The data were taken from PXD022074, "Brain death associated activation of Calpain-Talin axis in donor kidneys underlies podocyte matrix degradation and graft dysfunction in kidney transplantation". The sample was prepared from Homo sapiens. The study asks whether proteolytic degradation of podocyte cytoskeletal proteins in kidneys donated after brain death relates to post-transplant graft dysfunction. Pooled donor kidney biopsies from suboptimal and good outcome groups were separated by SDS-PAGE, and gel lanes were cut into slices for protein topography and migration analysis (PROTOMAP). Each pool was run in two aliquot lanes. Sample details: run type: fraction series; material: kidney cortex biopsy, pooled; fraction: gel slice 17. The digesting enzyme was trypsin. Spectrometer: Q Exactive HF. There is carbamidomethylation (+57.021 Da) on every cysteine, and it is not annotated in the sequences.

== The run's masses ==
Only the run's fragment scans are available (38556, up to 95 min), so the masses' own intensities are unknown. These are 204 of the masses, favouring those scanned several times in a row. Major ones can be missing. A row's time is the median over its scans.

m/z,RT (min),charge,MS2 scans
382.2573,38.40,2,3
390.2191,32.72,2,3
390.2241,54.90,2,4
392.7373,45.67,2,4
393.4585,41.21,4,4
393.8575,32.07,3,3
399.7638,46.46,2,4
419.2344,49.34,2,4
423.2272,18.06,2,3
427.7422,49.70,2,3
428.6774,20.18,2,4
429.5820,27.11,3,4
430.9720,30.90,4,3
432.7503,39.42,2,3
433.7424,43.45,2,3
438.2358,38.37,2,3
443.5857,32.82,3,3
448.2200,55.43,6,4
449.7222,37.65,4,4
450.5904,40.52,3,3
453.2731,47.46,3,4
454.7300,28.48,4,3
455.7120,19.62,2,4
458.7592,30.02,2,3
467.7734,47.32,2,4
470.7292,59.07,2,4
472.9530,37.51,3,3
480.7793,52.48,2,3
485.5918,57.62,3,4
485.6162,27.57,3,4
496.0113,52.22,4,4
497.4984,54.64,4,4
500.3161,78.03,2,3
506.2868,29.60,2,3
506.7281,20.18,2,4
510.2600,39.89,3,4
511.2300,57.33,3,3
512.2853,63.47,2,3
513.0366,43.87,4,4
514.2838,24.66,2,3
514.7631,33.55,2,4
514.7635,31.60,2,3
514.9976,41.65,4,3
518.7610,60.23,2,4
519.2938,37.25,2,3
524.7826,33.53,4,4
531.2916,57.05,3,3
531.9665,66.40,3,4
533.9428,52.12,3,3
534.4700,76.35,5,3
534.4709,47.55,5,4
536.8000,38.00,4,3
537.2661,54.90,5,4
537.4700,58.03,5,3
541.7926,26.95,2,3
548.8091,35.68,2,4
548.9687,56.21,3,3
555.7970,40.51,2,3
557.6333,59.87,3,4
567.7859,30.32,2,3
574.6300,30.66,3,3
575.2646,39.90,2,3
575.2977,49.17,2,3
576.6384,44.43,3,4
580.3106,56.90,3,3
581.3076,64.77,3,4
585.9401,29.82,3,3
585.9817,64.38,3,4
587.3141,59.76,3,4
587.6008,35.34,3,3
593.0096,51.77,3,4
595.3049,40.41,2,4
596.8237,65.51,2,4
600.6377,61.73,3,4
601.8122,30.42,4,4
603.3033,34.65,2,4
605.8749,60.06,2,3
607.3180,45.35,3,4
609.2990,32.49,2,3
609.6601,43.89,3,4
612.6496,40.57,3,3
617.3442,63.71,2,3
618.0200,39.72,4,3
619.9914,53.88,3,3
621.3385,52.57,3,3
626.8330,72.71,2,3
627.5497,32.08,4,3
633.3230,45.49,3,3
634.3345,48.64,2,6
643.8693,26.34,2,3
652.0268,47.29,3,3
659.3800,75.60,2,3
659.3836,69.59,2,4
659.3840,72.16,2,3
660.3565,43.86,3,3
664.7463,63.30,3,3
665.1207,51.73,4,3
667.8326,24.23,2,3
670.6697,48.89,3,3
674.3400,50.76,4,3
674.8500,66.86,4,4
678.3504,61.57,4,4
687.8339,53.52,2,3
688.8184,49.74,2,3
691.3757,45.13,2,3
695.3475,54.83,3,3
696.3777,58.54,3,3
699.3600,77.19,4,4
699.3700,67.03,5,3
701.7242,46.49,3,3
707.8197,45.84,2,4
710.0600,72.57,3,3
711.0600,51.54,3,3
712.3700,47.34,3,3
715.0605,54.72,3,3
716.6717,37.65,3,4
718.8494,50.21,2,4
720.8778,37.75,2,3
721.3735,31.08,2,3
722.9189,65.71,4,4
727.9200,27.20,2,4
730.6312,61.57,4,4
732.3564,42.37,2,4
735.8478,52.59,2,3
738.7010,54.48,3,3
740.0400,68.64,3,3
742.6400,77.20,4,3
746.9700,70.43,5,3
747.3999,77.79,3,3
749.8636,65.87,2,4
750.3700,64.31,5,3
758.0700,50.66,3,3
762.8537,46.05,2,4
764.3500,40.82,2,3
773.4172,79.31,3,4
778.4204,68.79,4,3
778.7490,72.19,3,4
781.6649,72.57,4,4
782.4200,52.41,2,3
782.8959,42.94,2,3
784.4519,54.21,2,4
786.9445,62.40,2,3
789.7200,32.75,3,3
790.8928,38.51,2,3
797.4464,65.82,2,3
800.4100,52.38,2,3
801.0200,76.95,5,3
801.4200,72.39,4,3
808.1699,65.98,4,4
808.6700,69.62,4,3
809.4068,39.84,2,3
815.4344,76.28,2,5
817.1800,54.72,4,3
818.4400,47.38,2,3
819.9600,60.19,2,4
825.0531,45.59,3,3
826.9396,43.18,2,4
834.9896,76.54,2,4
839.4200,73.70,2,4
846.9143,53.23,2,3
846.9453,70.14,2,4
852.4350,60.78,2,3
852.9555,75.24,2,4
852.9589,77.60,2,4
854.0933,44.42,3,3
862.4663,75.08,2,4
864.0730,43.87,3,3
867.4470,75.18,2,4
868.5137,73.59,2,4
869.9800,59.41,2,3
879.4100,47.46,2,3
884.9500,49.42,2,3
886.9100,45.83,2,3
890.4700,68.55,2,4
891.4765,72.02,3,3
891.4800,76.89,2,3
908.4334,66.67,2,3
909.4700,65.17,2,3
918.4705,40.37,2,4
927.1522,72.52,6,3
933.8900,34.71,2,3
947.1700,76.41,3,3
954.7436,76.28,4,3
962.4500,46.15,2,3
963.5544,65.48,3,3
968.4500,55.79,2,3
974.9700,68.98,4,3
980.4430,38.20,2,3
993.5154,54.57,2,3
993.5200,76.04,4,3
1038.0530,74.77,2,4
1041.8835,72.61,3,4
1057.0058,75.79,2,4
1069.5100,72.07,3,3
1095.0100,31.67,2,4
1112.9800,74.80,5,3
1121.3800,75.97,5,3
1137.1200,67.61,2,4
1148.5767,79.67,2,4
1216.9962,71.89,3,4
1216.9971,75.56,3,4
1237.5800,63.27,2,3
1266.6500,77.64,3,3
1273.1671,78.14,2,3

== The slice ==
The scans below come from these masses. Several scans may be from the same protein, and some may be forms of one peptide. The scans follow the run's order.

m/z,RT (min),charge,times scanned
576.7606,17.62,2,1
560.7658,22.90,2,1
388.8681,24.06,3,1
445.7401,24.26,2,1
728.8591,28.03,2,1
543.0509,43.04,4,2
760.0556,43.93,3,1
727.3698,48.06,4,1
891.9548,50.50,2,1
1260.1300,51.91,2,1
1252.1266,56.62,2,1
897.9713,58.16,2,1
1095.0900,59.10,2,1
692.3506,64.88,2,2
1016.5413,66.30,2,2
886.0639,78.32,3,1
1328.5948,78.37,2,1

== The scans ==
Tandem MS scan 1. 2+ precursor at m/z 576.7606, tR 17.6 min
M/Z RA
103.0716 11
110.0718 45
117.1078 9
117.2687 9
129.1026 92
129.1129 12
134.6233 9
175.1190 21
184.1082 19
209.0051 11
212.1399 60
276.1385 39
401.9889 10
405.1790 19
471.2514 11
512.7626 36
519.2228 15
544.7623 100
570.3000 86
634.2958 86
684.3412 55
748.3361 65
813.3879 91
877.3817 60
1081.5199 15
Annotated peaks: y(1) 175.1190, y(5) 634.2958, y(6) 748.3361, y(7) 877.3817, b(2) 276.1385, b(3) 405.1790, b(4) 519.2228, y(5)-CH4SO 570.3000, y(6)-CH4SO 684.3412, y(7)-CH4SO 813.3879, b(2)-CH4SO 212.1399, prec-CH4SO^2+ 544.7623, imm(R) 129.1129
Candidate: M[+15.9949]KENPM[+15.9949]TNR
Certainty: 0.99
Protein: Sulfotransferase 1C2 (SULT1C2, O00338)

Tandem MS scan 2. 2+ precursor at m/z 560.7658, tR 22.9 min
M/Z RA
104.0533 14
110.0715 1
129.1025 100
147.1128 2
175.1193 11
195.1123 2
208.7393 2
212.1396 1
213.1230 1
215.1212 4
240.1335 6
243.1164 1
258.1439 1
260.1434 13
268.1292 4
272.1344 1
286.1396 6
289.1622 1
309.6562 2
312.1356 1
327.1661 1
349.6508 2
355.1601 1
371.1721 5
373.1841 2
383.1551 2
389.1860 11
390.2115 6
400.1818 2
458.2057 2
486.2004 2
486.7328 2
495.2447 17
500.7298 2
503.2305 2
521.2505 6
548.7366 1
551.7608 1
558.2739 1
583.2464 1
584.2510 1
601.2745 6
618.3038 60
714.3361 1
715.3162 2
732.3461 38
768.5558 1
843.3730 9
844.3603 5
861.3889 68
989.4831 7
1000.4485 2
Annotated peaks: y(1) 175.1193, y(2) 289.1622, y(3) 390.2115, y(4) 521.2505, y(5) 618.3038, y(5)^2+ 309.6562, y(6) 732.3461, y(7) 861.3889, y(8) 989.4831, y(8)^2+ 495.2447, b(2) 260.1434, b(3) 389.1860, b(4) 503.2305, y(2)-NH3 272.1344, y(3)-NH3 373.1841, y(5)-NH3 601.2745, y(6)-H2O 714.3361, y(6)-NH3 715.3162, y(7)-H2O 843.3730, y(7)-NH3 844.3603, y(8)-NH3^2+ 486.7328, b(2)-NH3 243.1164, b(3)-H2O 371.1721, b(4)-NH3 486.2004, prec-H2O^2+ 551.7608, internal KE-H2O 240.1335, internal KE 258.1439, imm(M) 104.0533
Candidate: MKENPMTNR
Certainty: 0.99
Protein: Sulfotransferase 1C2 (SULT1C2, O00338)

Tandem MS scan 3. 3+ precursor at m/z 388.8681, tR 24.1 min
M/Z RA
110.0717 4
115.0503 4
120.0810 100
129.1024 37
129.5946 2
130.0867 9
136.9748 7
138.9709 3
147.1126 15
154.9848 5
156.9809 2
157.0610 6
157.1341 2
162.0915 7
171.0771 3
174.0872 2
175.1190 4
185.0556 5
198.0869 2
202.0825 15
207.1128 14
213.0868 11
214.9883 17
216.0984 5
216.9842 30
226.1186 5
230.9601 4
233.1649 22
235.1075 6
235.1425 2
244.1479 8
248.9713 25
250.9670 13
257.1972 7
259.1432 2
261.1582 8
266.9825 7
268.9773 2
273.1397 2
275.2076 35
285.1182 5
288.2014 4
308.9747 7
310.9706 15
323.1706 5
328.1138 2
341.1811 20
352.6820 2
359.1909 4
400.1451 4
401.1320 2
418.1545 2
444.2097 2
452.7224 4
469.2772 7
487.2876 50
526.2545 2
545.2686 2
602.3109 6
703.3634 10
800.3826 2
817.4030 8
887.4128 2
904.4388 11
Annotated peaks: y(1) 147.1126, y(2) 275.2076, y(4) 487.2876, y(4)^2+ 244.1479, y(5) 602.3109, y(6) 703.3634, y(7) 817.4030, y(7)^3+ 273.1397, y(8) 904.4388, y(8)^2+ 452.7224, y(9)^2+ 526.2545, b(2) 261.1582, y(1)-H2O 129.1024, y(1)-NH3 130.0867, y(2)-H2O 257.1972, y(2)-NH3^2+ 129.5946, y(4)-H2O 469.2772, y(4)-H2O^2+ 235.1425, y(7)-NH3 800.3826, y(8)-NH3 887.4128, y(8)-NH3^2+ 444.2097, b(5)-H2O 545.2686, a(2) 233.1649, internal SN-CO 174.0872, internal NT-H2O 198.0869, internal SN 202.0825, internal FS-CO 207.1128, internal DP 213.0868, internal NT 216.0984, internal FS 235.1075, internal DPD 328.1138, internal PDK 341.1811, internal SNTD 418.1545, imm(F) 120.0810
Candidate: IFSNTDPDKK
Certainty: 0.99
Protein: Endoribonuclease LACTB2 (LACTB2, Q53H82)

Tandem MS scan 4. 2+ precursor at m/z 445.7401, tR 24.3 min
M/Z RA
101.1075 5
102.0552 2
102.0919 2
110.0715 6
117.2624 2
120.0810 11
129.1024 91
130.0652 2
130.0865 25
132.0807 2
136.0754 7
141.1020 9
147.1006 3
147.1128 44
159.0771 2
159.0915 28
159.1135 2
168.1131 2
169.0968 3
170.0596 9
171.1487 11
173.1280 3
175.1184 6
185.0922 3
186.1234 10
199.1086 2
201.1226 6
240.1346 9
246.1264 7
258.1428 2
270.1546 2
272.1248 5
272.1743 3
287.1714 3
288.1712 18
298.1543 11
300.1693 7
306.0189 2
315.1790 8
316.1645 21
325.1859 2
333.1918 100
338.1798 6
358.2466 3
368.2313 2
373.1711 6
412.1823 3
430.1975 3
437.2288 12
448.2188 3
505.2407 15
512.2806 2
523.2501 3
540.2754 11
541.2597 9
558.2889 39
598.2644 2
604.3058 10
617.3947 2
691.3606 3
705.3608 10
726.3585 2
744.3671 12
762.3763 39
Annotated peaks: y(1) 147.1128, y(2) 333.1918, y(3) 448.2188, y(4) 505.2407, y(5) 604.3058, y(6) 705.3608, y(7) 762.3763, b(2) 186.1234, b(3) 287.1714, b(6) 558.2889, b(7) 744.3671, y(1)-H2O 129.1024, y(1)-NH3 130.0865, y(2)-H2O 315.1790, y(2)-NH3 316.1645, b(2)-H2O 168.1131, b(2)-NH3 169.0968, b(4)-H2O 368.2313, b(6)-H2O 540.2754, b(6)-NH3 541.2597, b(7)-H2O 726.3585, a(1) 101.1075, prec-NH3^2+ 437.2288, internal GT 159.0771, internal TV-CO 173.1280, internal TV 201.1226, internal GTV-H2O 240.1346, internal GTV 258.1428, internal VGD 272.1248, internal TVGD 373.1711, imm(W) 159.0915
Candidate: KGTVGDWK
Certainty: 0.99
Protein: Sulfotransferase 1C2 (SULT1C2, O00338)

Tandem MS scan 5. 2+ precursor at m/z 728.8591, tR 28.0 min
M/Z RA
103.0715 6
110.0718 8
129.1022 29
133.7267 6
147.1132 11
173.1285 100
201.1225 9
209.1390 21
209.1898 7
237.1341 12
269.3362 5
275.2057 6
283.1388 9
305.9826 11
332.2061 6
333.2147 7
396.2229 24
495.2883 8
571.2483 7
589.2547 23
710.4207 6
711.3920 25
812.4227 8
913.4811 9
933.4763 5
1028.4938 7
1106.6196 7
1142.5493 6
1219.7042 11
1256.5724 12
Annotated peaks: y(1) 147.1132, y(2) 275.2057, y(5) 711.3920, y(6) 812.4227, y(7) 913.4811, y(8) 1028.4938, y(9) 1142.5493, y(10) 1256.5724, b(2) 201.1225, y(1)-H2O 129.1022, a(2) 173.1285
Candidate: SINNDTTYCIKK
Certainty: 0.99
Protein: Endoribonuclease LACTB2 (LACTB2, Q53H82)

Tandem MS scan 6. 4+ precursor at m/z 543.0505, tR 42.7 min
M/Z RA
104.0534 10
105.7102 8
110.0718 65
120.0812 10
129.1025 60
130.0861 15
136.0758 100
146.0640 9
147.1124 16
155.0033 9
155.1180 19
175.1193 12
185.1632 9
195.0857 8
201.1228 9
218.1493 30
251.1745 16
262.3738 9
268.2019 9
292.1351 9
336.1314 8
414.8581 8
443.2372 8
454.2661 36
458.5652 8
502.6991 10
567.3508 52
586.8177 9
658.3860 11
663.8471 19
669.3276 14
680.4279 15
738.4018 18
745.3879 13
Annotated peaks: y(1) 147.1124, y(2) 218.1493, y(6) 669.3276, y(11)^2+ 586.8177, y(13)^2+ 663.8471, y(14)^2+ 745.3879, b(2) 268.2019, b(4) 454.2661, b(5) 567.3508, b(6) 680.4279, y(1)-H2O 129.1025, y(1)-NH3 130.0861, y(2)-NH3 201.1228, b(2)-NH3 251.1745, internal GH 195.0857, imm(H) 110.0718, imm(Y) 136.0758
Candidate: [+26.0157]-IKADIIYPGHGPVIHNAEAK
Certainty: 0.40
Could also be: other (confidence 0.60)
Protein: Endoribonuclease LACTB2 (LACTB2, Q53H82), if the peptide is right

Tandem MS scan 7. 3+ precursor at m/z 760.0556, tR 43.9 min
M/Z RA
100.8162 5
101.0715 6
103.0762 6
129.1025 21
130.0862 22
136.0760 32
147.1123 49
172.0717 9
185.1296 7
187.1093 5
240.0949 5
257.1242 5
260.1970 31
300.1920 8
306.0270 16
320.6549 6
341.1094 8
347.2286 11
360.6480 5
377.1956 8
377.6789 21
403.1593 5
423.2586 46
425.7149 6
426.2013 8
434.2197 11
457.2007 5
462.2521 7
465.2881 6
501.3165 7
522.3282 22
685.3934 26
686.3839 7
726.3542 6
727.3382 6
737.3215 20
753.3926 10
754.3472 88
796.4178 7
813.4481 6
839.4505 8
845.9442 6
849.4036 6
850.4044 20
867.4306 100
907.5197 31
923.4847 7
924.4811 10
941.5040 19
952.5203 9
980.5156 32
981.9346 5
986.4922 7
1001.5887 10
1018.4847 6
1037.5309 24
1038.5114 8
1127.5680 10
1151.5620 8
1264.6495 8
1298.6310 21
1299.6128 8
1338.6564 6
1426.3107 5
Annotated peaks: y(1) 147.1123, y(2) 260.1970, y(3) 423.2586, y(4) 522.3282, y(5) 685.3934, y(6) 813.4481, y(7) 941.5040, y(9) 1127.5680, y(11) 1298.6310, b(6) 754.3472, b(6)^2+ 377.6789, b(7) 867.4306, b(7)^2+ 434.2197, b(8) 980.5156, b(9) 1037.5309, b(10) 1151.5620, y(1)-H2O 129.1025, y(1)-NH3 130.0862, y(6)-NH3 796.4178, y(7)-NH3 924.4811, b(6)-NH3 737.3215, b(7)-NH3 850.4044, a(6) 726.3542, a(8) 952.5203, internal GN 172.0717, internal QQ 257.1242, internal YVY 426.2013, internal PQREEI 753.3926, imm(Q) 101.0715, imm(Y) 136.0760
Candidate: NPQREEIIGNGEQQYVYLK
Certainty: 0.99
Protein: Endoribonuclease LACTB2 (LACTB2, Q53H82)

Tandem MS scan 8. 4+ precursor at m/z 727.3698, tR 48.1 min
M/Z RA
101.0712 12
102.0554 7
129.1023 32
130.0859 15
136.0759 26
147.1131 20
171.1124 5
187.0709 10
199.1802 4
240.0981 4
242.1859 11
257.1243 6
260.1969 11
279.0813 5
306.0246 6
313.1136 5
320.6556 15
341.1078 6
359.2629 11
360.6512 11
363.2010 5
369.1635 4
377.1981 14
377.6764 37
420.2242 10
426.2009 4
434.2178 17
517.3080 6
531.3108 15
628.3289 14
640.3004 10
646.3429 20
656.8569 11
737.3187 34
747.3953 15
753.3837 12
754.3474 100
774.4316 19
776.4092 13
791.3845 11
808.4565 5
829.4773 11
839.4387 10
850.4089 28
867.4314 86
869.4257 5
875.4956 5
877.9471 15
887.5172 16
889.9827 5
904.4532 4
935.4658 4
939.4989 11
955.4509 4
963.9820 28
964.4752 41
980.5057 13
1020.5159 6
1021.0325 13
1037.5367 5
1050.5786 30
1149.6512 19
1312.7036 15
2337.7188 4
Relative to scan 7, the neutral mass is about 628.31 Da heavier. Shared peaks include scan 7's b(6), b(6)^2+, b(7), b(7)^2+, b(8), b(9), y(1) and y(2).
Annotated peaks: y(1) 147.1131, y(2) 260.1969, y(3) 359.2629, y(5) 531.3108, y(6) 646.3429, y(7) 774.4316, y(8) 887.5172, y(9) 1050.5786, y(10) 1149.6512, y(11) 1312.7036, y(11)^2+ 656.8569, y(15)^2+ 877.9471, y(16)^2+ 935.4658, y(17)^2+ 963.9820, y(18)^2+ 1020.5159, b(6) 754.3474, b(6)^2+ 377.6764, b(7) 867.4314, b(7)^2+ 434.2178, b(8) 980.5057, b(9) 1037.5367, y(1)-H2O 129.1023, y(1)-NH3 130.0859, y(2)-H2O 242.1859, y(6)-H2O 628.3289, y(13)-NH3^2+ 776.4092, y(15)-NH3^2+ 869.4257, y(17)-NH3^2+ 955.4509, b(6)-NH3 737.3187, b(6)-NH3^2+ 369.1635, b(7)-NH3 850.4089, a(7) 839.4387, internal IG 171.1124, internal GE 187.0709, internal QQ 257.1243, internal YVY 426.2009, internal PQREE 640.3004, internal PQREEI 753.3837, imm(Q) 101.0712, imm(E) 102.0554, imm(Y) 136.0759, y(17)^2+ isotope 964.4752
Candidate: NPQREEIIGN[+0.9840]GEQQYVYLKDGDVIK
Certainty: 0.98
Protein: Endoribonuclease LACTB2 (LACTB2, Q53H82)

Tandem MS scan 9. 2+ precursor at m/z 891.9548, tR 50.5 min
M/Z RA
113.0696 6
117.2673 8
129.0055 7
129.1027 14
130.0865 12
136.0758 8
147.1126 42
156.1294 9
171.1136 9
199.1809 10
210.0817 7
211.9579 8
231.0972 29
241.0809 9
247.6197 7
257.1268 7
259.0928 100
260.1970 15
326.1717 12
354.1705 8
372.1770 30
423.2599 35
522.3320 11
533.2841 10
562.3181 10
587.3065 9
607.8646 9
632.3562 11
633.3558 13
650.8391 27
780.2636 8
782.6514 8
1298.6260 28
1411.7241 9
Relative to scan 7, this peptide measures about 495.25 Da lighter. The peaks in common include that scan's y(1), y(2), y(3) and y(4). Moved by the same mass: that scan's b(6) to 259.0928 (b(2) here), b(7) to 372.1770 (b(3) here).
Annotated peaks: y(1) 147.1126, y(2) 260.1970, y(3) 423.2599, y(4) 522.3320, y(12) 1411.7241, b(2) 259.0928, b(3) 372.1770, y(1)-H2O 129.1027, y(1)-NH3 130.0865, b(2)-H2O 241.0809, b(3)-H2O 354.1705, a(2) 231.0972, internal IG 171.1136, internal QQ 257.1268, imm(Y) 136.0758
Candidate: EEIIGNGEQQYVYLK
Certainty: 0.90
Protein: Endoribonuclease LACTB2 (LACTB2, Q53H82)

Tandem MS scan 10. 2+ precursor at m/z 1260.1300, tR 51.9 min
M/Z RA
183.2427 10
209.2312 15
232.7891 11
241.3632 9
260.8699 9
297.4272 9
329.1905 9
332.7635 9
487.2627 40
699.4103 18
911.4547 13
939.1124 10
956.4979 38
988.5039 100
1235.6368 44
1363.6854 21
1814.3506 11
Annotated peaks: y(3) 329.1905, y(5) 487.2627, y(7) 699.4103, y(12) 1235.6368, y(13) 1363.6854, y(17)^2+ 911.4547, y(19)^2+ 988.5039, y(19)-CH4SO^2+ 956.4979
Candidate: VLGCNPGPM[+15.9949]TLQGTNTYLVGTGPR
Certainty: 0.90
Protein: Endoribonuclease LACTB2 (LACTB2, Q53H82)

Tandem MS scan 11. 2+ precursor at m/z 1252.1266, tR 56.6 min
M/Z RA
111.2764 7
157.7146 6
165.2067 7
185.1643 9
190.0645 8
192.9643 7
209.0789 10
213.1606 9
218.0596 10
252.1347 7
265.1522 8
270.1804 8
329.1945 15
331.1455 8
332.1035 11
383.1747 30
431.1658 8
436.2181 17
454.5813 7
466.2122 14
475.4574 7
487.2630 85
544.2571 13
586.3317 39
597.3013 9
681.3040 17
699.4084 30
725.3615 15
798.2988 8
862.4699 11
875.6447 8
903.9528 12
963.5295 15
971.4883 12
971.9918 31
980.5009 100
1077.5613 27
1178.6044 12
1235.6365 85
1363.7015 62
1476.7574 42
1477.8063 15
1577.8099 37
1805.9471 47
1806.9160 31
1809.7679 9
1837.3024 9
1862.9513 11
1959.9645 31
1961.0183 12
Relative to scan 10, this peptide measures about 16.01 Da lighter. Recurring here: that scan's y(3), y(5), y(7), y(12) and y(13). Moved by the same mass, divided by the ion's charge: that scan's y(19)^2+ to 980.5009.
Annotated peaks: y(3) 329.1945, y(5) 487.2630, y(6) 586.3317, y(7) 699.4084, y(8) 862.4699, y(9) 963.5295, y(10) 1077.5613, y(11) 1178.6044, y(12) 1235.6365, y(13) 1363.7015, y(14) 1476.7574, y(15) 1577.8099, y(17) 1805.9471, y(18) 1862.9513, y(19) 1959.9645, y(19)^2+ 980.5009, b(2) 213.1606, b(3) 270.1804, b(5) 544.2571, y(19)-H2O^2+ 971.4883, y(19)-NH3^2+ 971.9918, b(7)-NH3 681.3040, a(2) 185.1643, internal GC-CO 190.0645, internal GC 218.0596, internal PGP 252.1347, internal LGC 331.1455, internal GCN 332.1035, internal PGPM 383.1747
Candidate: VLGCNPGPMTLQGTNTYLVGTGPR
Certainty: 0.99
Protein: Endoribonuclease LACTB2 (LACTB2, Q53H82)

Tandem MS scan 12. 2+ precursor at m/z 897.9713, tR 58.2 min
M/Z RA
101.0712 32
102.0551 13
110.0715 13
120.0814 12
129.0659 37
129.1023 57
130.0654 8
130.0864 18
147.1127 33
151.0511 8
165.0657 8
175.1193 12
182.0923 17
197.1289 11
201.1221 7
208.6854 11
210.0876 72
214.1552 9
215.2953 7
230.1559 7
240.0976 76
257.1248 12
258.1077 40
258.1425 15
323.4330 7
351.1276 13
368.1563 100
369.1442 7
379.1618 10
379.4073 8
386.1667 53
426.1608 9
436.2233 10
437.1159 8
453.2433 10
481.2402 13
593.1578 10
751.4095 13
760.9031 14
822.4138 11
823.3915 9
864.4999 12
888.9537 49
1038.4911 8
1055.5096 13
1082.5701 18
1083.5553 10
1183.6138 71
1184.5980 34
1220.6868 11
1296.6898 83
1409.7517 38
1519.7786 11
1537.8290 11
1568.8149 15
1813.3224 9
Annotated peaks: y(1) 147.1127, y(6) 822.4138, y(8) 1082.5701, y(9) 1183.6138, y(10) 1296.6898, y(11) 1409.7517, y(12) 1537.8290, b(2) 258.1077, b(3) 386.1667, b(12) 1519.7786, y(1)-H2O 129.1023, y(1)-NH3 130.0864, y(2)-H2O 258.1425, y(12)-NH3^2+ 760.9031, b(2)-H2O 240.0976, b(3)-H2O 368.1563, b(3)-NH3 369.1442, b(4)-H2O 481.2402, a(1) 102.0551, prec-H2O^2+ 888.9537, internal QQ 257.1248, imm(Q) 101.0712, imm(F) 120.0814
Candidate: EQQILTLFRENFEK
Certainty: 0.99
Protein: Endoribonuclease LACTB2 (LACTB2, Q53H82)

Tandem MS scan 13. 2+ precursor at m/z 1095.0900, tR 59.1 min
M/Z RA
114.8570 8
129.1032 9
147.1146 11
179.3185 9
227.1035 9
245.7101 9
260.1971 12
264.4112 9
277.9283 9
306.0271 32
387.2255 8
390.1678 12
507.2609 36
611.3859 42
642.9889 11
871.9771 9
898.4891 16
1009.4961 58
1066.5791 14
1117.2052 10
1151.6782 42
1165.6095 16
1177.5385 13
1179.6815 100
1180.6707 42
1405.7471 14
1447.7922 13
Annotated peaks: y(1) 147.1146, y(2) 260.1971, y(4) 507.2609, y(8) 1009.4961, b(5) 611.3859, b(8) 898.4891, b(10) 1066.5791, b(11) 1179.6815, b(13) 1405.7471, y(1)-H2O 129.1032, a(11) 1151.6782, internal EP 227.1035, internal PEY 390.1678
Candidate: RILIDTGEPAIPEYISCLK with an M+1 precursor
Certainty: 0.90
Protein: Endoribonuclease LACTB2 (LACTB2, Q53H82)

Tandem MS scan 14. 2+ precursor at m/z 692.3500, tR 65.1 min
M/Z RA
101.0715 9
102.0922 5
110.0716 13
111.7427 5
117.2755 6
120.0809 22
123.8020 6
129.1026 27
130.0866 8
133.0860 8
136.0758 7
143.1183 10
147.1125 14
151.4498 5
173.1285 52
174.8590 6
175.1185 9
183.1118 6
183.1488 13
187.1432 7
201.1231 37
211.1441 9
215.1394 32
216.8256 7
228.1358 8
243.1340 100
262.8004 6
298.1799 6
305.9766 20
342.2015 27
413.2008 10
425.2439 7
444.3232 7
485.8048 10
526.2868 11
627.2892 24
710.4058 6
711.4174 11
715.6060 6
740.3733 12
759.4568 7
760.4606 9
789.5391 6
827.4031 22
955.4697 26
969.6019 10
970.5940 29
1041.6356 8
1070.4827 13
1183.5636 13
Annotated peaks: y(1) 175.1185, y(5) 627.2892, y(6) 740.3733, y(7) 827.4031, y(8) 955.4697, y(9) 1070.4827, y(10) 1183.5636, b(2) 201.1231, b(2)-H2O 183.1118, a(2) 173.1285, internal ILD 342.2015, imm(Q) 101.0715, imm(F) 120.0809
Candidate: SILDQSISSFMR
Certainty: 0.99
Protein: Sulfotransferase 1C2 (SULT1C2, O00338)

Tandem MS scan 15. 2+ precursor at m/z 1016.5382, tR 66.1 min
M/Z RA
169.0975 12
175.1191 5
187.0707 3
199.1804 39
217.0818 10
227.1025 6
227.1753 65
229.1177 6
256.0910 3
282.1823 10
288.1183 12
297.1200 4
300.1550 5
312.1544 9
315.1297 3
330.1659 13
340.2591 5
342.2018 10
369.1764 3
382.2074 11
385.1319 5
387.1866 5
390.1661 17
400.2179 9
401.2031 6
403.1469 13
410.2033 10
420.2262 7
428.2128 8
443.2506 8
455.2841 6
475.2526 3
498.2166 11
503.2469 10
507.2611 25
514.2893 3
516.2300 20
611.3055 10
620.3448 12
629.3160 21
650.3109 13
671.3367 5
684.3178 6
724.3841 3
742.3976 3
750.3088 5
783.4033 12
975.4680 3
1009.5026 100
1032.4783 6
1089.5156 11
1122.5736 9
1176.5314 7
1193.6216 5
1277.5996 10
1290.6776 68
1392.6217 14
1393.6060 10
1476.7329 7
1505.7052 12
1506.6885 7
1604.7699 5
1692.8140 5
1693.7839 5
Annotated peaks: y(3) 420.2262, y(4) 507.2611, y(5) 620.3448, y(6) 783.4033, y(8) 1009.5026, y(9) 1122.5736, y(10) 1193.6216, y(11) 1290.6776, y(13) 1476.7329, y(15) 1692.8140, b(2) 227.1753, b(3) 340.2591, b(4) 455.2841, b(7) 742.3976, b(7)-H2O 724.3841, a(2) 199.1804, internal PA 169.0975, internal GE 187.0707, internal DT 217.0818, internal EP 227.1025, internal ID 229.1177, internal PAI 282.1823, internal TGE 288.1183, internal IDT-H2O 312.1544, internal IDT 330.1659, internal LID 342.2018, internal IDTG 387.1866, internal PEY 390.1661, internal DTGE 403.1469, internal LIDT 443.2506, internal IPEY 503.2469, internal PAIPEY 671.3367, internal PEYISC 750.3088
Candidate: ILIDTGEPAIPEYISCLK
Certainty: 0.99
Protein: Endoribonuclease LACTB2 (LACTB2, Q53H82)

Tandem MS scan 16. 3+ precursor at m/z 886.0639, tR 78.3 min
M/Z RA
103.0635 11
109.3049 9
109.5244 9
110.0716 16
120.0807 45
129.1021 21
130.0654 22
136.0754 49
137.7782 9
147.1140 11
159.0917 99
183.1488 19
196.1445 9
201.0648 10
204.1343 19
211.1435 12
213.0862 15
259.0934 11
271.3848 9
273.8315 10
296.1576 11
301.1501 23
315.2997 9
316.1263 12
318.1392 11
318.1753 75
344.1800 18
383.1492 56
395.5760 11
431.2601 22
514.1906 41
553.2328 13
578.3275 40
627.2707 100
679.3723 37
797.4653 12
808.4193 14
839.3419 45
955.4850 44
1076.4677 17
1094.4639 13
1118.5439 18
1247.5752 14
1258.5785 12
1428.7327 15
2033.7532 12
Annotated peaks: y(1) 147.1140, y(2) 204.1343, y(3) 318.1753, y(4) 431.2601, y(5) 578.3275, y(6) 679.3723, y(7) 808.4193, y(8) 955.4850, y(9) 1118.5439, y(10) 1247.5752, b(3) 383.1492, b(4) 514.1906, b(5) 627.2707, b(7) 839.3419, b(10) 1094.4639, y(1)-H2O 129.1021, y(3)-NH3 301.1501, b(10)-H2O 1076.4677, internal LP-CO 183.1488, internal LP 211.1435, internal PD 213.0862, internal EE 259.0934, internal WE 316.1263, imm(H) 110.0716, imm(F) 120.0807, imm(Y) 136.0754, imm(W) 159.0917
Candidate: MNHMLPDPGTWEEYFETFINGK
Certainty: 0.99
Protein: Sulfotransferase 1C2 (SULT1C2, O00338)

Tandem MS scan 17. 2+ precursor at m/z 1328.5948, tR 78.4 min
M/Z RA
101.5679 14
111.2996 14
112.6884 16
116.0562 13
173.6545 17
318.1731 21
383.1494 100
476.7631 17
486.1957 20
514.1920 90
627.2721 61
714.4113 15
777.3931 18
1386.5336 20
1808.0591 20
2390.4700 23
Same neutral mass as scan 16, at another charge and at about the same time. Recurring here: scan 16's b(3), b(4), b(5) and y(3).
Annotated peaks: y(3) 318.1731, b(3) 383.1494, b(4) 514.1920, b(5) 627.2721, a(4) 486.1957
Candidate: MNHMLPDPGTWEEYFETFINGK
Certainty: 0.60
Could also be: other (confidence 0.40)
Protein: Sulfotransferase 1C2 (SULT1C2, O00338), if the peptide is right

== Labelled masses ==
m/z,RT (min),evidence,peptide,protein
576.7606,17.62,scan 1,M[+15.9949]KENPM[+15.9949]TNR,SULT1C2
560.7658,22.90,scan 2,MKENPMTNR,SULT1C2
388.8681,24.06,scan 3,IFSNTDPDKK,LACTB2
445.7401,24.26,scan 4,KGTVGDWK,SULT1C2
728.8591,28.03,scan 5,SINNDTTYCIKK,LACTB2
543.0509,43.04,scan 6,[+26.0157]-IKADIIYPGHGPVIHNAEAK (only a guess),"LACTB2, if the peptide is right"
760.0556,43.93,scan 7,NPQREEIIGNGEQQYVYLK,LACTB2
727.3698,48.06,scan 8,NPQREEIIGN[+0.9840]GEQQYVYLKDGDVIK,LACTB2
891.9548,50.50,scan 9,EEIIGNGEQQYVYLK,LACTB2
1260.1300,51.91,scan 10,VLGCNPGPM[+15.9949]TLQGTNTYLVGTGPR,LACTB2
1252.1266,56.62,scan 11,VLGCNPGPMTLQGTNTYLVGTGPR,LACTB2
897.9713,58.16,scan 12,EQQILTLFRENFEK,LACTB2
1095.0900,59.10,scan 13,RILIDTGEPAIPEYISCLK with an M+1 precursor,LACTB2
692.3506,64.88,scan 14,SILDQSISSFMR,SULT1C2
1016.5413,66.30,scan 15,ILIDTGEPAIPEYISCLK,LACTB2
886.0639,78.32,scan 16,MNHMLPDPGTWEEYFETFINGK,SULT1C2
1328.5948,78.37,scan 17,MNHMLPDPGTWEEYFETFINGK (uncertain),"SULT1C2, if the peptide is right"

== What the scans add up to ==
- Scans 1, 2, 4, 14 and 16: 4 peptides of Sulfotransferase 1C2 (SULT1C2, O00338). These scans cover residues 146-167, 233-241 and 247-266 of its 296 residues. Scan 17 may belong here too.
- Scans 3, 5, 7, 8, 9, 10, 11, 12, 13 and 15: 9 peptides of Endoribonuclease LACTB2 (LACTB2, Q53H82). These scans cover residues 18-60, 92-103, 107-131, 221-234 and 274-283 of its 288 residues. Scan 6 may belong here too.